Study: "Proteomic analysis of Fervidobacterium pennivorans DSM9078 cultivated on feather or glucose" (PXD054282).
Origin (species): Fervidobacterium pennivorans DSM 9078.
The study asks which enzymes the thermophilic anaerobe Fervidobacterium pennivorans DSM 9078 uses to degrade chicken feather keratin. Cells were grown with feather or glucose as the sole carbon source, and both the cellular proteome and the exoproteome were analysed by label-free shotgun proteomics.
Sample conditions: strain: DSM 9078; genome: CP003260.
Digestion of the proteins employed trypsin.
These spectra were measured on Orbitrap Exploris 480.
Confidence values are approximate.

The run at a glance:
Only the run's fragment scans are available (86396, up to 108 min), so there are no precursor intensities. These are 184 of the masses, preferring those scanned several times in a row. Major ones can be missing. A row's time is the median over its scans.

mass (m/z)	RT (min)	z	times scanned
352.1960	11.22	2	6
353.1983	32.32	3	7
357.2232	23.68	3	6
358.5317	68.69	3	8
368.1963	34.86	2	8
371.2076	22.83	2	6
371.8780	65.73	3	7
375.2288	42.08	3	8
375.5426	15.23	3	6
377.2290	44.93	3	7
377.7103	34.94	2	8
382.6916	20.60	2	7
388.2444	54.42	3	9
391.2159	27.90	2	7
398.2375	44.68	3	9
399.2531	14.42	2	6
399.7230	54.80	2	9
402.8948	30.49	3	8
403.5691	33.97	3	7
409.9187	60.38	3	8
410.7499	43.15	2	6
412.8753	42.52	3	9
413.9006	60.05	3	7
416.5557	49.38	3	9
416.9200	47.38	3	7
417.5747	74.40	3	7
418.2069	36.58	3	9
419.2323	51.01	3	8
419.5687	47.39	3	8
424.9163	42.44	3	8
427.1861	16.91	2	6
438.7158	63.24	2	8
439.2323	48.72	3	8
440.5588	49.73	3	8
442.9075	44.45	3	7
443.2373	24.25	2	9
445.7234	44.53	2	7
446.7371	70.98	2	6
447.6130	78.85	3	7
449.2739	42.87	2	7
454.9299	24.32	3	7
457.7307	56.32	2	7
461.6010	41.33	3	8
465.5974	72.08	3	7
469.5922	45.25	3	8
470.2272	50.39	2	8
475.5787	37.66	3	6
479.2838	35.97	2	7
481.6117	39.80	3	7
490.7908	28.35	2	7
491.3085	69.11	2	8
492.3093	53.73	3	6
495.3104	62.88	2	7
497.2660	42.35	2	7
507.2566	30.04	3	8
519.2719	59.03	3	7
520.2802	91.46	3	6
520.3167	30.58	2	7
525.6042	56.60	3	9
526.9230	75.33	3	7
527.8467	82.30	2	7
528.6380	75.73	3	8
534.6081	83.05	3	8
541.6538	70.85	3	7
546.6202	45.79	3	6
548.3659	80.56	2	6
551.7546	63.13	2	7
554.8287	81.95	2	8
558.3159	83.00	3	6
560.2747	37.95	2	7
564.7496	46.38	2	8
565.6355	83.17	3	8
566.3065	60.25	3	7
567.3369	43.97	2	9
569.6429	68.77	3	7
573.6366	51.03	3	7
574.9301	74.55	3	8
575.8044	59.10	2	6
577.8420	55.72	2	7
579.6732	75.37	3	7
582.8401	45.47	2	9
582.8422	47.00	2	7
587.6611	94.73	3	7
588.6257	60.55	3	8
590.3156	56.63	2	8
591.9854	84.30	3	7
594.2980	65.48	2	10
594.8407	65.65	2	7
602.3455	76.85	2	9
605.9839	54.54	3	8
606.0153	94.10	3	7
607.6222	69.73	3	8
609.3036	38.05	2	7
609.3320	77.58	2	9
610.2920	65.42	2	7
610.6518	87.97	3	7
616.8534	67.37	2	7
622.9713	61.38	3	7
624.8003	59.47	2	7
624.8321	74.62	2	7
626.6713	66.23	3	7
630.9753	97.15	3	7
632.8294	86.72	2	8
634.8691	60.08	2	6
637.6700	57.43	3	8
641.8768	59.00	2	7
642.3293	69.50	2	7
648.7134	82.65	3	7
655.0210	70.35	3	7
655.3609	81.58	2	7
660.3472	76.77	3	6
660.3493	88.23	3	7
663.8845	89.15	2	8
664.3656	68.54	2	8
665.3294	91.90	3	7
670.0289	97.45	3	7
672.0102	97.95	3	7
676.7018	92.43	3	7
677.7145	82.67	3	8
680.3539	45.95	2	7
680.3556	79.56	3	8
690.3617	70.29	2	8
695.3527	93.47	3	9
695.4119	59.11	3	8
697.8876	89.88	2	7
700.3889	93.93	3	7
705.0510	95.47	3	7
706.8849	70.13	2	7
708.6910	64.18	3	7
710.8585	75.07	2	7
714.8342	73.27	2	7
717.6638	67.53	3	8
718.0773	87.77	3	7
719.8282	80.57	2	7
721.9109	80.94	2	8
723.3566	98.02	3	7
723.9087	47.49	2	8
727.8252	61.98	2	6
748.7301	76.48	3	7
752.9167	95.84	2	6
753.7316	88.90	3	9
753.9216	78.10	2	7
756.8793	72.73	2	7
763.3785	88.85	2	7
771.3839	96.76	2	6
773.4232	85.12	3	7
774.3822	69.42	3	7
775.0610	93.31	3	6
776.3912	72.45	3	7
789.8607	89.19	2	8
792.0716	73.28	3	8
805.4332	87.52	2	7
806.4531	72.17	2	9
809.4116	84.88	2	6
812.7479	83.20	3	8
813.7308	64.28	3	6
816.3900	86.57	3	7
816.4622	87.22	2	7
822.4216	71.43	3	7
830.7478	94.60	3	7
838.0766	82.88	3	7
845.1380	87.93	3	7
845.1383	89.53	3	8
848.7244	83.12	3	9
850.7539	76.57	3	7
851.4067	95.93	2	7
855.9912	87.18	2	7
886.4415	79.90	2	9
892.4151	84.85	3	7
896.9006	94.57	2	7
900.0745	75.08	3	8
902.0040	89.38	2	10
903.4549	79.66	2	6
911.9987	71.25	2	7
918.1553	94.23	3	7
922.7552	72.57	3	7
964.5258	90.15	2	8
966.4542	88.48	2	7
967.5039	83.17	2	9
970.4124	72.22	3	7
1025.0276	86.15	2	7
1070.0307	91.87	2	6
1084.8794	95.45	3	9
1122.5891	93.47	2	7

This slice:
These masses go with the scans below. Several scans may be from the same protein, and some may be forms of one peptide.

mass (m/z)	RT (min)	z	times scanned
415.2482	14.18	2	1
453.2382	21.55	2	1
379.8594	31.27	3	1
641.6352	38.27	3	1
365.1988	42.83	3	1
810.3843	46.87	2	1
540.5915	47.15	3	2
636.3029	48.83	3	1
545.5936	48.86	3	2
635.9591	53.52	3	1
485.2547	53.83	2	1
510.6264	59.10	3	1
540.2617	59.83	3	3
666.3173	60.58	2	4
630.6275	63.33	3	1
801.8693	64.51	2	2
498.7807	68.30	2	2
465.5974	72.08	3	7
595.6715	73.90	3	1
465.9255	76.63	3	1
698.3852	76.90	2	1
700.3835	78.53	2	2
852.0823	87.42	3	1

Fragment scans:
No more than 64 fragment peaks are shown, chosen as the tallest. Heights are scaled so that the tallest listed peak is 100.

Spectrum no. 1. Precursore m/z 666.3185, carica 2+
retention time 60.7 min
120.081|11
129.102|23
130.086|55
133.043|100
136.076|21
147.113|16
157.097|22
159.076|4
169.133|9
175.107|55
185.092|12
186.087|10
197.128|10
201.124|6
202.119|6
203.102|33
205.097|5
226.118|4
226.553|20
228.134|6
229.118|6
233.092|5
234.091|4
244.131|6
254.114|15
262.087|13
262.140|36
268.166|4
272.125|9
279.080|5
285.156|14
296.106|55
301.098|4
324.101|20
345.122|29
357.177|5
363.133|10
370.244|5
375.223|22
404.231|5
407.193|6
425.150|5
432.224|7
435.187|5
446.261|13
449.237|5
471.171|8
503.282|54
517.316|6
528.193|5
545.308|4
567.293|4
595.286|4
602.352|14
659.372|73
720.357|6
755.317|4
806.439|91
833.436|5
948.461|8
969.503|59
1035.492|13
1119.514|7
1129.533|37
Marked peaks: 147.113 -> y1 | 262.140 -> y2 | 375.223 -> y3 | 446.261 -> y4 | 503.282 -> y5 | 602.352 -> y6 | 659.372 -> y7 | 806.439 -> y8 | 969.503 -> y9 | 1129.533 -> y10 | 203.102 -> b2 | 363.133 -> b3 | 129.102 -> y1-H2O | 130.086 -> y1-NH3 | 244.131 -> y2-H2O | 185.092 -> b2-H2O | 345.122 -> b3-H2O | 175.107 -> a2 | 157.097 -> internal GV | 201.124 -> internal ID-CO | 205.097 -> internal FG | 228.134 -> internal VGA | 229.118 -> internal ID | 234.091 -> internal TC(+57.02)-CO | 262.087 -> internal TC(+57.02) | 285.156 -> internal GVGA | 296.106 -> internal C(+57.02)Y-CO | 324.101 -> internal C(+57.02)Y | 357.177 -> internal GAID | 425.150 -> internal TC(+57.02)Y | 471.171 -> internal C(+57.02)YF | 528.193 -> internal C(+57.02)YFG | 120.081 -> Imm-F | 133.043 -> Imm-C(cam) | 136.076 -> Imm-Y
Putative peptide: TTC(+57.02)YFGVGAIDK [very strong, 99%]
Protein: Alcohol dehydrogenase, class IV (Ferpe_1767, H9UE77)

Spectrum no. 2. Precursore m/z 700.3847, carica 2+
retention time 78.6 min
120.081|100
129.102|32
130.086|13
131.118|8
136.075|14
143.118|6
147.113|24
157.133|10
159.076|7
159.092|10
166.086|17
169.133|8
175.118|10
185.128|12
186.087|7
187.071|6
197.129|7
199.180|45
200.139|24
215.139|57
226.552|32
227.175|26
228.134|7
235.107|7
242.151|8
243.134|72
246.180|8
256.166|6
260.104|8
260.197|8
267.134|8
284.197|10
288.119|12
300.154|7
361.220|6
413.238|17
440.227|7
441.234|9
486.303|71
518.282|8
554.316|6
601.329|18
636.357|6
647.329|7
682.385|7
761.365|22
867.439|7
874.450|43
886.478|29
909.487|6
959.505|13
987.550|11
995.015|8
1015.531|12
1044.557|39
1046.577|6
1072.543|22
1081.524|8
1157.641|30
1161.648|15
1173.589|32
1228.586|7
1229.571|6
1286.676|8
Marked peaks: 147.113 -> y1 | 260.197 -> y2 | 518.282 -> y4 | 647.329 -> y5 | 761.365 -> y6 | 874.450 -> y7 | 1044.557 -> y9 | 1157.641 -> y10 | 1286.676 -> y11 | 243.134 -> b2 | 413.238 -> b4 | 129.102 -> y1-H2O | 130.086 -> y1-NH3 | 215.139 -> a2 | 284.197 -> internal LGI | 300.154 -> internal ELG
Putative peptide: IELGILNEEELK [very strong, 99%]
Protein: tRNA threonylcarbamoyladenosine biosynthesis protein TsaE (Ferpe_0207, H9UA15)
Further peaks fit a co-eluting peptide: LLTGEWVDPITR, 2+, precursor 700.38. Ions: 175.118 -> y1 | 227.175 -> b2 | 486.303 -> y4 | 601.329 -> y5 | 886.478 -> y7 | 1072.543 -> y9 | 1173.589 -> y10

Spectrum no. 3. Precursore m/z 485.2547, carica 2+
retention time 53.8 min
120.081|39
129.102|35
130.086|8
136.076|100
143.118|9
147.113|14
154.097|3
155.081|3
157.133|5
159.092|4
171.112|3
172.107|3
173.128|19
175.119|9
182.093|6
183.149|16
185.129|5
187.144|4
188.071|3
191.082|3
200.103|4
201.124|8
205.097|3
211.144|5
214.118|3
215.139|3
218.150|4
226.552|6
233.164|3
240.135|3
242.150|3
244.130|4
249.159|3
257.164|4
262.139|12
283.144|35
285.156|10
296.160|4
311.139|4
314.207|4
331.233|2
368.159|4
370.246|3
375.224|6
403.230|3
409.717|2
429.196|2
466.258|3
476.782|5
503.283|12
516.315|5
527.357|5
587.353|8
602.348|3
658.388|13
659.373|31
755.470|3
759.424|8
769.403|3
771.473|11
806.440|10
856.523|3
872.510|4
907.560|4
Relative to scan 1, this peptide measures about 362.13 Da lighter. Recurring here: that scan's y1, y2, y3, y5, y6, y7 and y8.
Marked peaks: 147.113 -> y1 | 262.139 -> y2 | 375.224 -> y3 | 503.283 -> y5 | 602.348 -> y6 | 659.373 -> y7 | 806.440 -> y8 | 311.139 -> b2 | 368.159 -> b3 | 129.102 -> y1-H2O | 130.086 -> y1-NH3 | 244.130 -> y2-H2O | 283.144 -> a2 | 157.133 -> internal AI-CO | 185.129 -> internal AI | 205.097 -> internal FG | 214.118 -> internal GVG | 242.150 -> internal GAI | 285.156 -> internal GVGA | 120.081 -> Imm-F | 136.076 -> Imm-Y
Putative peptide: YFGVGAIDK [very strong, 99%]
Protein: Alcohol dehydrogenase, class IV (Ferpe_1767, H9UE77)

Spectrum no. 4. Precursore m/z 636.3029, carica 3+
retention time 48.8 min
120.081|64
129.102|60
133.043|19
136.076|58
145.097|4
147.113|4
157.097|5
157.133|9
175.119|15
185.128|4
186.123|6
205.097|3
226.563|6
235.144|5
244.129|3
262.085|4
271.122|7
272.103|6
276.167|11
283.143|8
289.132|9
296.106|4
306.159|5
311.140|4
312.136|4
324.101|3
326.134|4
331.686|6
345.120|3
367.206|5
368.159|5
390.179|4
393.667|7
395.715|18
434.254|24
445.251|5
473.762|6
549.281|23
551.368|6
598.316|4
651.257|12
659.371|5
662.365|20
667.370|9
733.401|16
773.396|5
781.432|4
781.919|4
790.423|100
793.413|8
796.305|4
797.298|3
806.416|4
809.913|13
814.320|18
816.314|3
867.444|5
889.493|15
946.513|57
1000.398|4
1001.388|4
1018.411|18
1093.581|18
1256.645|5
Marked peaks: 175.119 -> y1 | 306.159 -> y2 | 434.254 -> y3 | 549.281 -> y4 | 662.365 -> y5 | 331.686 -> y5 2+ | 733.401 -> y6 | 367.206 -> y6 2+ | 790.423 -> y7 | 395.715 -> y7 2+ | 889.493 -> y8 | 445.251 -> y8 2+ | 946.513 -> y9 | 473.762 -> y9 2+ | 1093.581 -> y10 | 1256.645 -> y11 | 289.132 -> b2 | 390.179 -> b3 | 651.257 -> b5 | 326.134 -> b5 2+ | 814.320 -> b6 | 1018.411 -> b8 | 773.396 -> y7-NH3 | 271.122 -> b2-H2O | 272.103 -> b2-NH3 | 796.305 -> b6-H2O | 797.298 -> b6-NH3 | 1000.398 -> b8-H2O | 1001.388 -> b8-NH3 | 133.043 -> a1 | 129.102 -> internal GV-CO | 157.097 -> internal GV | 157.133 -> internal AI-CO | 185.128 -> internal AI | 205.097 -> internal FG | 244.129 -> internal DK | 262.085 -> internal TC(+57.02) | 283.143 -> internal YF-CO | 296.106 -> internal C(+57.02)Y-CO | 311.140 -> internal YF | 324.101 -> internal C(+57.02)Y | 368.159 -> internal YFG | 120.081 -> Imm-F | 136.076 -> Imm-Y
Putative peptide: C(+57.02)KTTC(+57.02)YFGVGAIDKMR [strong, 95%]
Protein: Alcohol dehydrogenase, class IV (Ferpe_1767, H9UE77)

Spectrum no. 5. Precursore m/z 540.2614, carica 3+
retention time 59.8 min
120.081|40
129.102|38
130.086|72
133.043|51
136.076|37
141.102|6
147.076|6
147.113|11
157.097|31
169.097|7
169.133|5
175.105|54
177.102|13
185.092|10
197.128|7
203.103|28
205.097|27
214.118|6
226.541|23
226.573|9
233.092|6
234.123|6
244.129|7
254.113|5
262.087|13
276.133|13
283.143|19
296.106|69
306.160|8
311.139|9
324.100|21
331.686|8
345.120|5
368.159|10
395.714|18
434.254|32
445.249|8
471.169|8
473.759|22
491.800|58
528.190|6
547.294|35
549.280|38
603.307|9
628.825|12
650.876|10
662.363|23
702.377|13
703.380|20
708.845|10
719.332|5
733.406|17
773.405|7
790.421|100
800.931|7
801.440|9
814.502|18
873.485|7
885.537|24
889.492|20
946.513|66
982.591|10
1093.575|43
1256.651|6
Compared with scan 1, this peptide measures about 287.14 Da heavier. Recurring here: scan 1's b2. Moved by the same mass: scan 1's y1 to 434.254 (y3 here), y2 to 549.280 (y4 here), y3 to 662.363 (y5 here), y4 to 733.406 (y6 here), y5 to 790.421 (y7 here).
Marked peaks: 306.160 -> y2 | 434.254 -> y3 | 549.280 -> y4 | 662.363 -> y5 | 331.686 -> y5 2+ | 733.406 -> y6 | 790.421 -> y7 | 395.714 -> y7 2+ | 889.492 -> y8 | 445.249 -> y8 2+ | 946.513 -> y9 | 473.759 -> y9 2+ | 1093.575 -> y10 | 547.294 -> y10 2+ | 1256.651 -> y11 | 628.825 -> y11 2+ | 708.845 -> y12 2+ | 203.103 -> b2 | 773.405 -> y7-NH3 | 185.092 -> b2-H2O | 345.120 -> b3-H2O | 175.105 -> a2 | 129.102 -> internal GV-CO | 157.097 -> internal GV | 177.102 -> internal FG-CO | 205.097 -> internal FG | 214.118 -> internal GVG | 244.129 -> internal DK | 262.087 -> internal TC(+57.02) | 283.143 -> internal YF-CO | 296.106 -> internal C(+57.02)Y-CO | 311.139 -> internal YF | 324.100 -> internal C(+57.02)Y | 368.159 -> internal YFG | 471.169 -> internal C(+57.02)YF | 528.190 -> internal C(+57.02)YFG | 120.081 -> Imm-F | 133.043 -> Imm-C(cam) | 136.076 -> Imm-Y
Putative peptide: TTC(+57.02)YFGVGAIDKMR [very strong, 99%]
Protein: Alcohol dehydrogenase, class IV (Ferpe_1767, H9UE77)

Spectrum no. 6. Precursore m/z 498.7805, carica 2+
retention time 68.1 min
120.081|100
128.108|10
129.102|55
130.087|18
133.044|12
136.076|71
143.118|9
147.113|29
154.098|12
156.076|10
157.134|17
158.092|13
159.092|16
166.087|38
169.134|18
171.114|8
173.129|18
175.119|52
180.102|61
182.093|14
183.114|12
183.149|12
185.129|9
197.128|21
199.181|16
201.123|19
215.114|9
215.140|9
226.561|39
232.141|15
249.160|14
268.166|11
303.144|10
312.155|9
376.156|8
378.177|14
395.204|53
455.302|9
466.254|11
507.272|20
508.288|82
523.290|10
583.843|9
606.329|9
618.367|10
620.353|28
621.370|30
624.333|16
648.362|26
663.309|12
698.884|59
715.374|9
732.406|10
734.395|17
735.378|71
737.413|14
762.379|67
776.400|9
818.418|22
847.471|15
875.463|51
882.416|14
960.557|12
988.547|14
Marked peaks: 166.087 -> y1 | 455.302 -> b4 | 618.367 -> b5 | 732.406 -> b6 | 715.374 -> b6-NH3 | 120.081 -> Imm-F | 136.076 -> Imm-Y
Putative peptide: KVNIYNVF [moderate, 70%]; else something else [very weak, 30%]
Protein: Alcohol dehydrogenase, class IV (Ferpe_1767, H9UE77), if the peptide is right

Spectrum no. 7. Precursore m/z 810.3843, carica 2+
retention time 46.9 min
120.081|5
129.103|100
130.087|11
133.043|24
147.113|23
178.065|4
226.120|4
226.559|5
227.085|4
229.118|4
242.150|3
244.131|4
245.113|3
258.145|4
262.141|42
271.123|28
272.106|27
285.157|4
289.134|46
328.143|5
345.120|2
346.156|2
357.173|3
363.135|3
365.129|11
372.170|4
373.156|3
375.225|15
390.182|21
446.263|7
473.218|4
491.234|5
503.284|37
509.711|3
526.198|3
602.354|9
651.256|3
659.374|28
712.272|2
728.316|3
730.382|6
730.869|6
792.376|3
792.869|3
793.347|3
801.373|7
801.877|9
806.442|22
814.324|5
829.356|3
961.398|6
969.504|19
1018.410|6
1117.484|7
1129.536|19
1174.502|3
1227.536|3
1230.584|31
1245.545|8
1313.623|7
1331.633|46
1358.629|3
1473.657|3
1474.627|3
Against scan 4, the neutral mass is about 287.13 Da lighter. Recurring here: that scan's b2, b3, b5, b6 and b8. Shifted by that mass: scan 4's y4 to 262.141 (y2 here), y5 to 375.225 (y3 here), y6 to 446.263 (y4 here), y7 to 503.284 (y5 here), y8 to 602.354 (y6 here).
Marked peaks: 147.113 -> y1 | 262.141 -> y2 | 375.225 -> y3 | 446.263 -> y4 | 503.284 -> y5 | 602.354 -> y6 | 659.374 -> y7 | 806.442 -> y8 | 969.504 -> y9 | 1129.536 -> y10 | 1230.584 -> y11 | 1331.633 -> y12 | 289.134 -> b2 | 390.182 -> b3 | 491.234 -> b4 | 651.256 -> b5 | 814.324 -> b6 | 961.398 -> b7 | 1018.410 -> b8 | 509.711 -> b8 2+ | 1117.484 -> b9 | 1174.502 -> b10 | 1245.545 -> b11 | 1358.629 -> b12 | 1473.657 -> b13 | 129.103 -> y1-H2O | 130.087 -> y1-NH3 | 244.131 -> y2-H2O | 245.113 -> y2-NH3 | 1313.623 -> y12-H2O | 271.123 -> b2-H2O | 272.106 -> b2-NH3 | 372.170 -> b3-H2O | 373.156 -> b3-NH3 | 473.218 -> b4-H2O | 1227.536 -> b11-H2O | 133.043 -> a1 | 801.373 -> parent-H2O 2+ | 801.877 -> parent-NH3 2+ | 229.118 -> internal ID | 242.150 -> internal GAI | 285.157 -> internal GVGA | 363.135 -> internal TTC(+57.02) | 526.198 -> internal TTC(+57.02)Y | 120.081 -> Imm-F
Putative peptide: C(+57.02)KTTC(+57.02)YFGVGAIDK [very strong, 99%]
Protein: Alcohol dehydrogenase, class IV (Ferpe_1767, H9UE77)

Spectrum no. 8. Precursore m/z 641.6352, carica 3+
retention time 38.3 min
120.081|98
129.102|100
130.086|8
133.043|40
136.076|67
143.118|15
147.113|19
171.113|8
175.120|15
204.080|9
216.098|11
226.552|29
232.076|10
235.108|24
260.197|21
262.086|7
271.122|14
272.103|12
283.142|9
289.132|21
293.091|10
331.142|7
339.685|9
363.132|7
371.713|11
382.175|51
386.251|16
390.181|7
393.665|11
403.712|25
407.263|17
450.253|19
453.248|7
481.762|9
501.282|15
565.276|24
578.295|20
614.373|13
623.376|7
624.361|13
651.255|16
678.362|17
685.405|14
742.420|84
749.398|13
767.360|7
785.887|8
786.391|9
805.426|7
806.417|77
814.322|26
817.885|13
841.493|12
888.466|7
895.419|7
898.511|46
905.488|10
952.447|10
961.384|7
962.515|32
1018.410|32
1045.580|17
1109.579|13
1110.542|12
Compared with scan 4, the neutral mass is about 16.00 Da heavier. Recurring here: scan 4's b2, b3, b5, b6, b8 and y1. Moved by the same mass, divided by the ion's charge: scan 4's y3 to 450.253, y4 to 565.276, y5 to 678.362, y5 2+ to 339.685, y6 to 749.398.
Marked peaks: 175.120 -> y1 | 450.253 -> y3 | 565.276 -> y4 | 283.142 -> y4 2+ | 678.362 -> y5 | 339.685 -> y5 2+ | 749.398 -> y6 | 806.417 -> y7 | 403.712 -> y7 2+ | 905.488 -> y8 | 453.248 -> y8 2+ | 962.515 -> y9 | 481.762 -> y9 2+ | 1109.579 -> y10 | 767.360 -> y13 2+ | 817.885 -> y14 2+ | 289.132 -> b2 | 390.181 -> b3 | 651.255 -> b5 | 814.322 -> b6 | 961.384 -> b7 | 1018.410 -> b8 | 386.251 -> y3-CH4SO | 742.420 -> y7-CH4SO | 371.713 -> y7-CH4SO 2+ | 841.493 -> y8-CH4SO | 888.466 -> y8-NH3 | 898.511 -> y9-CH4SO | 1045.580 -> y10-CH4SO | 785.887 -> y14-CH4SO 2+ | 271.122 -> b2-H2O | 272.103 -> b2-NH3 | 133.043 -> a1 | 262.086 -> internal TC(+57.02) | 363.132 -> internal TTC(+57.02) | 120.081 -> Imm-F | 136.076 -> Imm-Y | 786.391 -> y14-CH4SO 2+ isotope
Putative peptide: C(+57.02)KTTC(+57.02)YFGVGAIDKM(+15.99)R [very strong, 99%]
Protein: Alcohol dehydrogenase, class IV (Ferpe_1767, H9UE77)

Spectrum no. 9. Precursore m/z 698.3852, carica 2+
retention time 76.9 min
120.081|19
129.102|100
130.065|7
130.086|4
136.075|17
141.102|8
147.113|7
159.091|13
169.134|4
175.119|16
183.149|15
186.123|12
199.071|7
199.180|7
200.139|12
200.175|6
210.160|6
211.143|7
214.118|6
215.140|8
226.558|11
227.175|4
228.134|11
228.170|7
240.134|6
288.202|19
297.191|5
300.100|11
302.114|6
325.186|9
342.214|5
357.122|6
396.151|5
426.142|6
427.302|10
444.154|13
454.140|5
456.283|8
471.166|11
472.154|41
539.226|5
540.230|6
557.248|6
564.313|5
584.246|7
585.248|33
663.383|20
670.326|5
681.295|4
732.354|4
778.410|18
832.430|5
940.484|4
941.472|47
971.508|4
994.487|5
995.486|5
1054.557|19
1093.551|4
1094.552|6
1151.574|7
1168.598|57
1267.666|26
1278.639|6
Marked peaks: 175.119 -> y1 | 288.202 -> y2 | 564.313 -> y4 | 663.383 -> y5 | 778.410 -> y6 | 941.472 -> y7 | 1054.557 -> y8 | 1168.598 -> y9 | 1267.666 -> y10 | 228.170 -> b2 | 342.214 -> b3 | 1151.574 -> y9-NH3 | 210.160 -> b2-H2O | 211.143 -> b2-NH3 | 325.186 -> b3-NH3 | 200.175 -> a2 | 120.081 -> Imm-F | 136.075 -> Imm-Y
Putative peptide: KVNIYN(+0.98)VFELR [very strong, 99%]
Protein: Alcohol dehydrogenase, class IV (Ferpe_1767, H9UE77)

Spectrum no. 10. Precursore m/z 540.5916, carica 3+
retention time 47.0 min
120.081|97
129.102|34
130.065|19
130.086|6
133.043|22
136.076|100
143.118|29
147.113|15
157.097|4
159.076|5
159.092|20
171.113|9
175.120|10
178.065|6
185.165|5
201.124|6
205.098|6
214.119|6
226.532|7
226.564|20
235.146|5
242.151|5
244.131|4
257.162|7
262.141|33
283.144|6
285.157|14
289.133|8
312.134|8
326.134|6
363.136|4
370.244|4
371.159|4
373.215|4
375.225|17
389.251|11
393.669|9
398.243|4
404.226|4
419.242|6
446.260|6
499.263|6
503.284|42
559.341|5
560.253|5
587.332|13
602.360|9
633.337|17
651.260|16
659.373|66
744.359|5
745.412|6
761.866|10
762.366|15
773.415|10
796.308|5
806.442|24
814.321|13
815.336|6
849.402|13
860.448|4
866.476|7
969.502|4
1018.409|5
Same neutral mass as scan 7, at another charge and at about the same time. Shared peaks include scan 7's y1, y2, y3, y4, y5, y7, y8 and y9.
Marked peaks: 147.113 -> y1 | 262.141 -> y2 | 375.225 -> y3 | 446.260 -> y4 | 503.284 -> y5 | 659.373 -> y7 | 806.442 -> y8 | 969.502 -> y9 | 289.133 -> b2 | 651.260 -> b5 | 326.134 -> b5 2+ | 814.321 -> b6 | 1018.409 -> b8 | 129.102 -> y1-H2O | 130.086 -> y1-NH3 | 244.131 -> y2-H2O | 796.308 -> b6-H2O | 133.043 -> a1 | 157.097 -> internal GV | 205.098 -> internal FG | 214.119 -> internal GVG | 242.151 -> internal GAI | 285.157 -> internal GVGA | 363.136 -> internal TTC(+57.02) | 120.081 -> Imm-F | 136.076 -> Imm-Y
Putative peptide: C(+57.02)KTTC(+57.02)YFGVGAIDK [very strong, 99%]
Protein: Alcohol dehydrogenase, class IV (Ferpe_1767, H9UE77)
Further peaks fit a co-eluting peptide: VYRPAWSEEDTLR, 3+, precursor 541.27. Ions: 175.120 -> y1 | 389.251 -> y3 | 419.242 -> b3 | 587.332 -> b5 | 762.366 -> y6 | 773.415 -> b6 | 849.402 -> y7 | 860.448 -> b7

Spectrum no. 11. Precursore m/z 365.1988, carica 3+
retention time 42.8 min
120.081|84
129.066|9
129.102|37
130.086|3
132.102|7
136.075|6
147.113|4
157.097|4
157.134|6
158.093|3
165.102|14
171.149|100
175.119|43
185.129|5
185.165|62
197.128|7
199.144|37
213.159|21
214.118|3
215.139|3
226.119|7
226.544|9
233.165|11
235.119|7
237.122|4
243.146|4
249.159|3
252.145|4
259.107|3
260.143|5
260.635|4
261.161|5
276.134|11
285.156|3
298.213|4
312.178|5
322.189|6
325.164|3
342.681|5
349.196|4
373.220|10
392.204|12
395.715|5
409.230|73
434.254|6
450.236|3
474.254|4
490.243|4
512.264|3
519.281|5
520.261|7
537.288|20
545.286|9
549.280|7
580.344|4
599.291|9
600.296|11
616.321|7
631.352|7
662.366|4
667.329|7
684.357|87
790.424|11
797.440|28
Against scan 5, this peptide measures about 525.19 Da lighter. Shared peaks include that scan's y3, y4, y5, y7 and y7 2+.
Marked peaks: 175.119 -> y1 | 434.254 -> y3 | 549.280 -> y4 | 662.366 -> y5 | 790.424 -> y7 | 395.715 -> y7 2+ | 158.093 -> y1-NH3 | 120.081 -> Imm-F
Putative peptide: FGVGAIDKMR [moderate, 70%]; else something else [very weak, 30%]
Protein: Alcohol dehydrogenase, class IV (Ferpe_1767, H9UE77), if the peptide is right

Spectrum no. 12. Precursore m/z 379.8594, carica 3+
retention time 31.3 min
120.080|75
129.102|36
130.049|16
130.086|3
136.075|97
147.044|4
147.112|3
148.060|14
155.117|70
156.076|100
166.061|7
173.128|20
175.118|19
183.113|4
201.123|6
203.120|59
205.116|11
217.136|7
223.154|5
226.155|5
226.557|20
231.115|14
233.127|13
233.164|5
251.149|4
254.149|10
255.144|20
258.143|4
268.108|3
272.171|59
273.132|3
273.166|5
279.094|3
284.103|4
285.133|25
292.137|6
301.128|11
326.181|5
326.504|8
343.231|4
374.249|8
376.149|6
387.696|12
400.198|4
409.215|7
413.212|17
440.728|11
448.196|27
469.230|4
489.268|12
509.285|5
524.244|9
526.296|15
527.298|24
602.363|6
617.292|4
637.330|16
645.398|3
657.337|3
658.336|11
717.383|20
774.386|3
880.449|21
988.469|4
Marked peaks: 175.118 -> y1 | 409.215 -> y3 | 205.116 -> y3 2+ | 524.244 -> y4 | 637.330 -> y5 | 774.386 -> y6 | 387.696 -> y6 2+ | 469.230 -> y7 2+ | 201.123 -> b2 | 183.113 -> b2-H2O | 173.128 -> a2 | 400.198 -> internal VYH | 136.075 -> Imm-Y
Putative peptide: TVYHIDAYR [very strong, 98%]
Protein: tRNA threonylcarbamoyladenosine biosynthesis protein TsaE (Ferpe_0207, H9UA15)

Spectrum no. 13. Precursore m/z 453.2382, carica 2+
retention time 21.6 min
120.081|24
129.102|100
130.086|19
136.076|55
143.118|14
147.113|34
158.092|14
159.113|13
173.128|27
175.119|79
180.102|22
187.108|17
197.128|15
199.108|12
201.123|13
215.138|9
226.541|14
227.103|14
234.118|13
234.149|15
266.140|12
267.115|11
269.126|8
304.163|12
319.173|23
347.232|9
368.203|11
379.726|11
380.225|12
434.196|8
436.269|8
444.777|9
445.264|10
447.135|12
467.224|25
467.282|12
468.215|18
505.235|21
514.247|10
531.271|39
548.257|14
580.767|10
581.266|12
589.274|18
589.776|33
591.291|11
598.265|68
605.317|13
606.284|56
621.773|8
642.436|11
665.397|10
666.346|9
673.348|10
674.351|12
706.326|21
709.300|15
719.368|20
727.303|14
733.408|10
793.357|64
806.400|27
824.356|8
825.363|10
Marked peaks: 175.119 -> y1 | 319.173 -> y3 | 434.196 -> y4 | 505.235 -> y5 | 606.284 -> y6 | 719.368 -> y7 | 806.400 -> y8 | 187.108 -> b2 | 158.092 -> y1-NH3 | 159.113 -> a2
Putative peptide: VSITADSGR [very strong, 99%]
Protein: tRNA threonylcarbamoyladenosine biosynthesis protein TsaE (Ferpe_0207, H9UA15)
Further peaks fit a co-eluting peptide: LM(+15.99)RNPEMYER, 3+, precursor 452.21. Ions: 304.163 -> y2 | 467.224 -> y3 | 531.271 -> b4 | 598.265 -> y4 | 727.303 -> y5 | 824.356 -> y6

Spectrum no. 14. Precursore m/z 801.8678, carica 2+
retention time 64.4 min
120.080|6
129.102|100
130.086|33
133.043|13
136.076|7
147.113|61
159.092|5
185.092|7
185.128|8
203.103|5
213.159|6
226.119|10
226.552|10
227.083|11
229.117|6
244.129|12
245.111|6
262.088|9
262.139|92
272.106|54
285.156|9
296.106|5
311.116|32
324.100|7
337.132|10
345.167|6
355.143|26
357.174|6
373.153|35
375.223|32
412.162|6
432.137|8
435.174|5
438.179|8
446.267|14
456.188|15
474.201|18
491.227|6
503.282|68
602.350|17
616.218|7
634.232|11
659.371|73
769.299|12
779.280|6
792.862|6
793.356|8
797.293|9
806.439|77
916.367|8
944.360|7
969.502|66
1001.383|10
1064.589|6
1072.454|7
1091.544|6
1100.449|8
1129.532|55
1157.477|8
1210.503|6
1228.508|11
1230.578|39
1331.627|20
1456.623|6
Against scan 10, this peptide measures about 17.03 Da lighter. Shared peaks include scan 10's y1, y2, y3, y5, y7, y8 and y9. Moved by the same mass: that scan's b2 to 272.106, b5 to 634.232, b6 to 797.293, b8 to 1001.383.
Marked peaks: 147.113 -> y1 | 262.139 -> y2 | 375.223 -> y3 | 503.282 -> y5 | 602.350 -> y6 | 659.371 -> y7 | 806.439 -> y8 | 969.502 -> y9 | 1129.532 -> y10 | 1230.578 -> y11 | 1331.627 -> y12 | 272.106 -> b2 | 373.153 -> b3 | 474.201 -> b4 | 634.232 -> b5 | 797.293 -> b6 | 944.360 -> b7 | 1001.383 -> b8 | 1100.449 -> b9 | 1157.477 -> b10 | 1228.508 -> b11 | 1456.623 -> b13 | 129.102 -> y1-H2O | 130.086 -> y1-NH3 | 244.129 -> y2-H2O | 245.111 -> y2-NH3 | 355.143 -> b3-H2O | 456.188 -> b4-H2O | 616.218 -> b5-H2O | 779.280 -> b6-H2O | 1210.503 -> b11-H2O | 769.299 -> a6 | 916.367 -> a7 | 1072.454 -> a9 | 792.862 -> parent-H2O 2+ | 793.356 -> parent-NH3 2+ | 185.092 -> internal TT-H2O | 185.128 -> internal AI | 203.103 -> internal TT | 229.117 -> internal ID | 285.156 -> internal GVGA | 296.106 -> internal C(+57.02)Y-CO | 324.100 -> internal C(+57.02)Y | 357.174 -> internal GAID | 491.227 -> internal KTTC(+57.02) | 120.080 -> Imm-F | 133.043 -> Imm-C(cam) | 136.076 -> Imm-Y
Putative peptide: C(+39.99)KTTC(+57.02)YFGVGAIDK [moderate, 75%]; else something else [very weak, 25%]
Protein: Alcohol dehydrogenase, class IV (Ferpe_1767, H9UE77), if the peptide is right

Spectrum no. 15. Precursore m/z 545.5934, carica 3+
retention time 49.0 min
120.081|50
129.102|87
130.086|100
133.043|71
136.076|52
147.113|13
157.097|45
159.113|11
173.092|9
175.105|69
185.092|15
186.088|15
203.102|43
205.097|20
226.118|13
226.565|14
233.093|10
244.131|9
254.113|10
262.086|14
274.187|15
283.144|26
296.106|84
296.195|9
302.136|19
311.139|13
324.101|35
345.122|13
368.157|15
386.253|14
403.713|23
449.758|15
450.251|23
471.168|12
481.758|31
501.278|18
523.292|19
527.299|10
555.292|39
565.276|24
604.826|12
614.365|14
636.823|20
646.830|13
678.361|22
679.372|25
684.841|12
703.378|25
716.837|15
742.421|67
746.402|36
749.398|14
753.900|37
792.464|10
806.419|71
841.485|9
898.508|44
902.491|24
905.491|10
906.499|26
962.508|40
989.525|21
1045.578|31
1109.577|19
Relative to scan 5, the neutral mass is about 16.00 Da heavier. The peaks in common include scan 5's b2. Shifted by that mass: that scan's y3 to 450.251, y4 to 565.276, y5 to 678.361, y6 to 749.398, y7 to 806.419.
Marked peaks: 450.251 -> y3 | 565.276 -> y4 | 283.144 -> y4 2+ | 678.361 -> y5 | 749.398 -> y6 | 806.419 -> y7 | 403.713 -> y7 2+ | 905.491 -> y8 | 962.508 -> y9 | 481.758 -> y9 2+ | 1109.577 -> y10 | 555.292 -> y10 2+ | 636.823 -> y11 2+ | 716.837 -> y12 2+ | 203.102 -> b2 | 386.253 -> y3-CH4SO | 501.278 -> y4-CH4SO | 614.365 -> y5-CH4SO | 742.421 -> y7-CH4SO | 841.485 -> y8-CH4SO | 898.508 -> y9-CH4SO | 449.758 -> y9-CH4SO 2+ | 1045.578 -> y10-CH4SO | 523.292 -> y10-CH4SO 2+ | 604.826 -> y11-CH4SO 2+ | 684.841 -> y12-CH4SO 2+ | 185.092 -> b2-H2O | 345.122 -> b3-H2O | 175.105 -> a2 | 471.168 -> internal C(+57.02)YF | 120.081 -> Imm-F | 133.043 -> Imm-C(cam) | 136.076 -> Imm-Y
Putative peptide: TTC(+57.02)YFGVGAIDKM(+15.99)R [very strong, 99%]
Protein: Alcohol dehydrogenase, class IV (Ferpe_1767, H9UE77)
Further peaks fit a co-eluting peptide: VSGVSEELLR, 2+, precursor 544.80. Ions: 244.131 -> b3 | 746.402 -> y6 | 902.491 -> y8 | 989.525 -> y9

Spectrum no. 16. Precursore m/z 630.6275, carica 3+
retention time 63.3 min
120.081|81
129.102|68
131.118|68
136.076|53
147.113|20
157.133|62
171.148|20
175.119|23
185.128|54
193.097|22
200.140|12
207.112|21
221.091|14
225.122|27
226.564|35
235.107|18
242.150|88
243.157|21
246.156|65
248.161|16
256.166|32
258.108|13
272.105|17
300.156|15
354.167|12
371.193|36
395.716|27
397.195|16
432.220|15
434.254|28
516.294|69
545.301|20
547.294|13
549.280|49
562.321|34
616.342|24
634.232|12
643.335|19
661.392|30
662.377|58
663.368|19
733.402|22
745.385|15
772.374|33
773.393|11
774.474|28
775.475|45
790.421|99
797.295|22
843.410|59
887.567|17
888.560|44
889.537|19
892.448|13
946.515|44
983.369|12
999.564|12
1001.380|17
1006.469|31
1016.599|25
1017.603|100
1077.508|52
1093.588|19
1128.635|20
Relative to scan 4, the neutral mass is about 17.03 Da lighter. Shared peaks include that scan's y1, y3, y4, y6, y7, y7 2+, y9 and y10. Shifted by that mass: scan 4's b2 to 272.105, b5 to 634.232, b6 to 797.295, b8 to 1001.380.
Marked peaks: 175.119 -> y1 | 434.254 -> y3 | 549.280 -> y4 | 733.402 -> y6 | 790.421 -> y7 | 395.716 -> y7 2+ | 946.515 -> y9 | 1093.588 -> y10 | 547.294 -> y10 2+ | 272.105 -> b2 | 634.232 -> b5 | 797.295 -> b6 | 1001.380 -> b8 | 773.393 -> y7-NH3 | 983.369 -> b8-H2O | 242.150 -> internal GAI | 300.156 -> internal AID | 120.081 -> Imm-F | 136.076 -> Imm-Y
Putative peptide: C(+39.99)KTTC(+57.02)YFGVGAIDKMR [moderate, 75%]; else something else [very weak, 25%]
Protein: Alcohol dehydrogenase, class IV (Ferpe_1767, H9UE77), if the peptide is right

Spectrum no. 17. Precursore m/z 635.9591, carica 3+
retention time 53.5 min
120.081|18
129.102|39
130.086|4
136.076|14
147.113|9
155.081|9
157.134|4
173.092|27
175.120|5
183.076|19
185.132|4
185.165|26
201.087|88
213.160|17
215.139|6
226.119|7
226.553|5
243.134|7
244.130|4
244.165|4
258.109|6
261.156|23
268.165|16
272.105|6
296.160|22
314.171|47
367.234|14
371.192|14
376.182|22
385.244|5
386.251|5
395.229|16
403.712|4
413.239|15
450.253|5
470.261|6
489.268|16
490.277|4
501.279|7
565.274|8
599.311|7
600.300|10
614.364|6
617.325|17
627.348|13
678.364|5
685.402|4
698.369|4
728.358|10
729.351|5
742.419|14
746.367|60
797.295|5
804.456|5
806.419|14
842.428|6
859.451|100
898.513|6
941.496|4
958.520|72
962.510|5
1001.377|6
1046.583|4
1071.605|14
Marked peaks: 175.120 -> y1 | 450.253 -> y3 | 565.274 -> y4 | 678.364 -> y5 | 806.419 -> y7 | 403.712 -> y7 2+ | 962.510 -> y9 | 272.105 -> b2 | 797.295 -> b6 | 1001.377 -> b8 | 386.251 -> y3-CH4SO | 501.279 -> y4-CH4SO | 614.364 -> y5-CH4SO | 685.402 -> y6-CH4SO | 742.419 -> y7-CH4SO | 898.513 -> y9-CH4SO | 120.081 -> Imm-F | 136.076 -> Imm-Y
Putative peptide: C(+39.99)KTTC(+57.02)YFGVGAIDKM(+15.99)R [weak, 40%]; else something else [weak, 60%]
Protein: Alcohol dehydrogenase, class IV (Ferpe_1767, H9UE77), if the peptide is right

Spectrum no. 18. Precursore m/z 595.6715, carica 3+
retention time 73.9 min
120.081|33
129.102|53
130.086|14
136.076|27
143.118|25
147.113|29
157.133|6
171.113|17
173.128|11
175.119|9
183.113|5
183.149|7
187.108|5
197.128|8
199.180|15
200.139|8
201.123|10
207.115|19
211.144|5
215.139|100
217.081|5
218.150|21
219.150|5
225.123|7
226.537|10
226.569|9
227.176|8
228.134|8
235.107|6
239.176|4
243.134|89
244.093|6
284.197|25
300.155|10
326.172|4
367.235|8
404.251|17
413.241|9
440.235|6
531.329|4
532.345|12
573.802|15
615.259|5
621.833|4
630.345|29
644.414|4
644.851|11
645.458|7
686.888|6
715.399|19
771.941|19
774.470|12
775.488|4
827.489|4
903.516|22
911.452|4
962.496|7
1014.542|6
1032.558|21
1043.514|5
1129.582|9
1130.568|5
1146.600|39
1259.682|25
Against scan 2, the neutral mass is about 385.24 Da heavier. Shared peaks include scan 2's b2, b4 and y1. Moved by the same mass: scan 2's y4 to 903.516 (y8 here), y5 to 1032.558 (y9 here), y6 to 1146.600 (y10 here), y7 to 1259.682 (y11 here).
Marked peaks: 147.113 -> y1 | 218.150 -> y2 | 404.251 -> y4 | 532.345 -> y5 | 774.470 -> y7 | 903.516 -> y8 | 1032.558 -> y9 | 1146.600 -> y10 | 573.802 -> y10 2+ | 1259.682 -> y11 | 630.345 -> y11 2+ | 686.888 -> y12 2+ | 715.399 -> y13 2+ | 771.941 -> y14 2+ | 243.134 -> b2 | 413.241 -> b4 | 129.102 -> y1-H2O | 130.086 -> y1-NH3 | 200.139 -> y2-H2O | 201.123 -> y2-NH3 | 1014.542 -> y9-H2O | 1129.582 -> y10-NH3 | 621.833 -> y11-NH3 2+ | 225.123 -> b2-H2O | 215.139 -> a2 | 143.118 -> internal LG-CO | 171.113 -> internal LG | 187.108 -> internal SV | 199.180 -> internal IL-CO | 227.176 -> internal IL | 228.134 -> internal LN | 244.093 -> internal NE | 284.197 -> internal LGI | 300.155 -> internal ELG
Putative peptide: IELGILNEEELKSVAK [very strong, 99%]
Protein: tRNA threonylcarbamoyladenosine biosynthesis protein TsaE (Ferpe_0207, H9UA15)

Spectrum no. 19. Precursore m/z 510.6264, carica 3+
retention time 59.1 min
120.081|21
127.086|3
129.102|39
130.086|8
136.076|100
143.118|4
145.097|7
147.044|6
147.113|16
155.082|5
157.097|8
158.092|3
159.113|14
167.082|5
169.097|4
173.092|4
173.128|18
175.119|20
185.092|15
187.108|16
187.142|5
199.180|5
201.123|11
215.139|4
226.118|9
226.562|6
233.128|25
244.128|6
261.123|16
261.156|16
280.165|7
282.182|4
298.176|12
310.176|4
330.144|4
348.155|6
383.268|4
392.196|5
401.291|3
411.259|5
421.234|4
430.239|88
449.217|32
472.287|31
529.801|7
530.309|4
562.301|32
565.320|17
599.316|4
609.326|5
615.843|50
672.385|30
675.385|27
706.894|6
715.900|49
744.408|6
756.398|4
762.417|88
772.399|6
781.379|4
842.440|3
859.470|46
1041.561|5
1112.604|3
Marked peaks: 175.119 -> y1 | 401.291 -> y3 | 472.287 -> y8 2+ | 529.801 -> y9 2+ | 565.320 -> y10 2+ | 615.843 -> y11 2+ | 672.385 -> y12 2+ | 715.900 -> y13 2+ | 187.108 -> b2 | 158.092 -> y1-NH3 | 1041.561 -> y9-NH3 | 1112.604 -> y10-NH3 | 706.894 -> y13-H2O 2+ | 169.097 -> b2-H2O | 282.182 -> b3-H2O | 159.113 -> a2
Putative peptide: VSITADSGRLELIR [very strong, 99%]
Protein: tRNA threonylcarbamoyladenosine biosynthesis protein TsaE (Ferpe_0207, H9UA15)

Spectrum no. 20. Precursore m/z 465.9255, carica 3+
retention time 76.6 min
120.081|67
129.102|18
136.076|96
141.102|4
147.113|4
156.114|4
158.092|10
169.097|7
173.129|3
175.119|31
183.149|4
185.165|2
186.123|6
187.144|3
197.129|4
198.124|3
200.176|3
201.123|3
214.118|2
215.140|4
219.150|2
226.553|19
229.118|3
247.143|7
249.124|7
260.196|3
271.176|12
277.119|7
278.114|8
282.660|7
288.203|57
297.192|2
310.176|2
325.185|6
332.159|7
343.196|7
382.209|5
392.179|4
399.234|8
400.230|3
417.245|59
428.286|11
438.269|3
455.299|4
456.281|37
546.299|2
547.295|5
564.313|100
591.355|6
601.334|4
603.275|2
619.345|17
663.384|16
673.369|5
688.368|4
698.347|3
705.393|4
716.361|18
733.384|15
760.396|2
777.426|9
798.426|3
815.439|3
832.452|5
The same neutral mass as scan 9, at another charge and at about the same time. A modification may sit on another residue here, which would move the fragments between the two sites. The peaks in common include scan 9's y1, y2, y4 and y5.
Marked peaks: 175.119 -> y1 | 288.203 -> y2 | 417.245 -> y3 | 564.313 -> y4 | 282.660 -> y4 2+ | 663.384 -> y5 | 777.426 -> y6 | 343.196 -> b3 | 456.281 -> b4 | 619.345 -> b5 | 310.176 -> b5 2+ | 733.384 -> b6 | 832.452 -> b7 | 158.092 -> y1-NH3 | 271.176 -> y2-NH3 | 399.234 -> y3-H2O | 546.299 -> y4-H2O | 760.396 -> y6-NH3 | 325.185 -> b3-H2O | 438.269 -> b4-H2O | 601.334 -> b5-H2O | 716.361 -> b6-NH3 | 200.176 -> a2 | 428.286 -> a4 | 705.393 -> a6 | 186.123 -> internal NV-CO | 201.123 -> internal N(+0.98)I-CO | 214.118 -> internal NV | 219.150 -> internal VF-CO | 229.118 -> internal N(+0.98)I | 247.143 -> internal VF | 249.124 -> internal FE-CO | 277.119 -> internal FE | 278.114 -> internal YN | 392.179 -> internal N(+0.98)IY | 120.081 -> Imm-F | 136.076 -> Imm-Y
Putative peptide: KVN(+0.98)IYNVFELR [very strong, 98%]
Protein: Alcohol dehydrogenase, class IV (Ferpe_1767, H9UE77)

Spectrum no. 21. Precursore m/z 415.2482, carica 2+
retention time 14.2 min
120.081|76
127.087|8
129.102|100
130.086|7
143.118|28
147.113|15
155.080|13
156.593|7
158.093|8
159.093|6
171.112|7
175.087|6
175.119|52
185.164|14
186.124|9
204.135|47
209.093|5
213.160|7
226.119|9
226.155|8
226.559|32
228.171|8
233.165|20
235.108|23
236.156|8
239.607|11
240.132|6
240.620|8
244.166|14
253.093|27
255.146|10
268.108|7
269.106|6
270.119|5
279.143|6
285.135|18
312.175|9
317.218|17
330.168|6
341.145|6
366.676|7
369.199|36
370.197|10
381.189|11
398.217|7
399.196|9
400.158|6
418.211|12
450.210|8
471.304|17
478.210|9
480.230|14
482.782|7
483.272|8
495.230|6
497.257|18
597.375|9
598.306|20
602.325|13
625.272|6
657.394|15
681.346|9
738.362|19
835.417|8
Marked peaks: no ion series assigned
Putative peptide: unidentified

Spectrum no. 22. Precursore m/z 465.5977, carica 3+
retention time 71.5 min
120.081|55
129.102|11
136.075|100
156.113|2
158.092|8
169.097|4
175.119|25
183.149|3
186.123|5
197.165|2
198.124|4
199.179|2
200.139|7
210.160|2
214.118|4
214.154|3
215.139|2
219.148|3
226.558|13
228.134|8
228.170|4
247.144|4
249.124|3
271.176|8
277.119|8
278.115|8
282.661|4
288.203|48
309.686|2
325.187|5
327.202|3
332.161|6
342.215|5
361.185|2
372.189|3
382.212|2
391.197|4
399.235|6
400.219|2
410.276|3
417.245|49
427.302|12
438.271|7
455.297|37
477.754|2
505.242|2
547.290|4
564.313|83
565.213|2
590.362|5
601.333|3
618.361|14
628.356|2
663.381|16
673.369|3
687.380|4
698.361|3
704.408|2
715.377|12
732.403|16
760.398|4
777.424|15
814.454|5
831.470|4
Relative to scan 20, the neutral mass is about 0.98 Da lighter. Shared peaks include that scan's y1, y2, y3, y4, y4 2+, y5 and y6. Moved by the same mass, divided by the ion's charge: that scan's b3 to 342.215, b4 to 455.297, b5 to 618.361, b5 2+ to 309.686, b6 to 732.403.
Marked peaks: 175.119 -> y1 | 288.203 -> y2 | 417.245 -> y3 | 564.313 -> y4 | 282.661 -> y4 2+ | 663.381 -> y5 | 777.424 -> y6 | 228.170 -> b2 | 342.215 -> b3 | 455.297 -> b4 | 618.361 -> b5 | 309.686 -> b5 2+ | 732.403 -> b6 | 831.470 -> b7 | 158.092 -> y1-NH3 | 271.176 -> y2-NH3 | 399.235 -> y3-H2O | 400.219 -> y3-NH3 | 547.290 -> y4-NH3 | 760.398 -> y6-NH3 | 210.160 -> b2-H2O | 325.187 -> b3-NH3 | 438.271 -> b4-NH3 | 219.148 -> b4-H2O 2+ | 601.333 -> b5-NH3 | 715.377 -> b6-NH3 | 427.302 -> a4 | 590.362 -> a5 | 704.408 -> a6 | 186.123 -> internal VN-CO | 200.139 -> internal NI-CO | 214.118 -> internal VN | 228.134 -> internal NI | 247.144 -> internal VF | 249.124 -> internal FE-CO | 277.119 -> internal FE | 278.115 -> internal YN | 327.202 -> internal VNI | 361.185 -> internal NVF | 391.197 -> internal NIY | 505.242 -> internal NIYN | 120.081 -> Imm-F | 136.075 -> Imm-Y
Putative peptide: KVNIYNVFELR [very strong, 99%]
Protein: Alcohol dehydrogenase, class IV (Ferpe_1767, H9UE77)

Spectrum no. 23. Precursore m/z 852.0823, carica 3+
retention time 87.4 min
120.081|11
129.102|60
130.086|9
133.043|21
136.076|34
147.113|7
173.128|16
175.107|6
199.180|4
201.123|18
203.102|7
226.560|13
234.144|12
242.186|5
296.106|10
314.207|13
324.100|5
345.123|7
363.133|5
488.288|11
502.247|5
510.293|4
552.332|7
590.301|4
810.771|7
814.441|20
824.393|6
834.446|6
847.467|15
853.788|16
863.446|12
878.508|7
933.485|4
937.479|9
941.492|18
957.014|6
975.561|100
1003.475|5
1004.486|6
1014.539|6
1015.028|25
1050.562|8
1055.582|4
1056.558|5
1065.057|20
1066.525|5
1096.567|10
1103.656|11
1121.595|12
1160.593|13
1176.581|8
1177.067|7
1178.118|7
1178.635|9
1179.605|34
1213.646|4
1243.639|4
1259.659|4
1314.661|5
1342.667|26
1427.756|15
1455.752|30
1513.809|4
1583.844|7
Relative to scan 5, the neutral mass is about 935.46 Da heavier. Recurring here: that scan's b2. Shifted by that mass, divided by the ion's charge: scan 5's y7 2+ to 863.446 (y15 2+ here), y9 2+ to 941.492 (y17 2+ here), y10 2+ to 1015.028 (y18 2+ here), y11 2+ to 1096.567 (y19 2+ here), y12 2+ to 1176.581 (y20 2+ here).
Marked peaks: 147.113 -> y1 | 234.144 -> y2 | 510.293 -> y4 | 863.446 -> y15 2+ | 941.492 -> y17 2+ | 1015.028 -> y18 2+ | 1096.567 -> y19 2+ | 1176.581 -> y20 2+ | 203.102 -> b2 | 363.133 -> b3 | 129.102 -> y1-H2O | 130.086 -> y1-NH3 | 345.123 -> b3-H2O | 175.107 -> a2 | 120.081 -> Imm-F | 133.043 -> Imm-C(cam) | 136.076 -> Imm-Y
Putative peptide: TTC(+57.02)YFGVGAIDKMRDISEYLSK [strong, 90%]
Protein: Alcohol dehydrogenase, class IV (Ferpe_1767, H9UE77)

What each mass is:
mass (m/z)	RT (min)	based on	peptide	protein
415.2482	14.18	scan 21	unassigned	-
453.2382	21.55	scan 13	VSITADSGR	tRNA threonylcarbamoyladenosine biosynthesis protein TsaE (H9UA15)
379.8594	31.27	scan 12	TVYHIDAYR	tRNA threonylcarbamoyladenosine biosynthesis protein TsaE (H9UA15)
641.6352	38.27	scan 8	C(+57.02)KTTC(+57.02)YFGVGAIDKM(+15.99)R	Alcohol dehydrogenase, class IV (H9UE77)
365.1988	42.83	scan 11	FGVGAIDKMR (uncertain)	Alcohol dehydrogenase, class IV (H9UE77), if the peptide is right
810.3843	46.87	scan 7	C(+57.02)KTTC(+57.02)YFGVGAIDK	Alcohol dehydrogenase, class IV (H9UE77)
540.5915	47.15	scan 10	C(+57.02)KTTC(+57.02)YFGVGAIDK	Alcohol dehydrogenase, class IV (H9UE77)
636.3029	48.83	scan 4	C(+57.02)KTTC(+57.02)YFGVGAIDKMR	Alcohol dehydrogenase, class IV (H9UE77)
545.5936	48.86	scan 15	TTC(+57.02)YFGVGAIDKM(+15.99)R	Alcohol dehydrogenase, class IV (H9UE77)
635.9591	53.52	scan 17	C(+39.99)KTTC(+57.02)YFGVGAIDKM(+15.99)R (only a guess)	Alcohol dehydrogenase, class IV (H9UE77), if the peptide is right
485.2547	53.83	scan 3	YFGVGAIDK	Alcohol dehydrogenase, class IV (H9UE77)
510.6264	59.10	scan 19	VSITADSGRLELIR	tRNA threonylcarbamoyladenosine biosynthesis protein TsaE (H9UA15)
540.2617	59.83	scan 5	TTC(+57.02)YFGVGAIDKMR	Alcohol dehydrogenase, class IV (H9UE77)
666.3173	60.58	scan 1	TTC(+57.02)YFGVGAIDK	Alcohol dehydrogenase, class IV (H9UE77)
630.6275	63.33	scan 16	C(+39.99)KTTC(+57.02)YFGVGAIDKMR (uncertain)	Alcohol dehydrogenase, class IV (H9UE77), if the peptide is right
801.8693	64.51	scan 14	C(+39.99)KTTC(+57.02)YFGVGAIDK (uncertain)	Alcohol dehydrogenase, class IV (H9UE77), if the peptide is right
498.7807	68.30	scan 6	KVNIYNVF (uncertain)	Alcohol dehydrogenase, class IV (H9UE77), if the peptide is right
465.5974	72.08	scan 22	KVNIYNVFELR	Alcohol dehydrogenase, class IV (H9UE77)
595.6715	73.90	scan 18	IELGILNEEELKSVAK	tRNA threonylcarbamoyladenosine biosynthesis protein TsaE (H9UA15)
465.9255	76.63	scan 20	KVN(+0.98)IYNVFELR	Alcohol dehydrogenase, class IV (H9UE77)
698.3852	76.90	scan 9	KVNIYN(+0.98)VFELR	Alcohol dehydrogenase, class IV (H9UE77)
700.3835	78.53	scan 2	IELGILNEEELK	tRNA threonylcarbamoyladenosine biosynthesis protein TsaE (H9UA15)
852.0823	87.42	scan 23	TTC(+57.02)YFGVGAIDKMRDISEYLSK	Alcohol dehydrogenase, class IV (H9UE77)

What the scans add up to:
- Scans 1, 3, 4, 5, 7, 8, 9, 10, 15, 20, 22 and 23: 7 peptides of Alcohol dehydrogenase, class IV (Ferpe_1767, H9UE77). These scans cover residues 5-39 of its 402 residues. Scans 6, 11, 14, 16 and 17 may belong here too.
- Scans 2, 12, 13, 18 and 19: 5 peptides of tRNA threonylcarbamoyladenosine biosynthesis protein TsaE (Ferpe_0207, H9UA15). These scans cover residues 9-24, 80-88 and 141-154 of its 160 residues.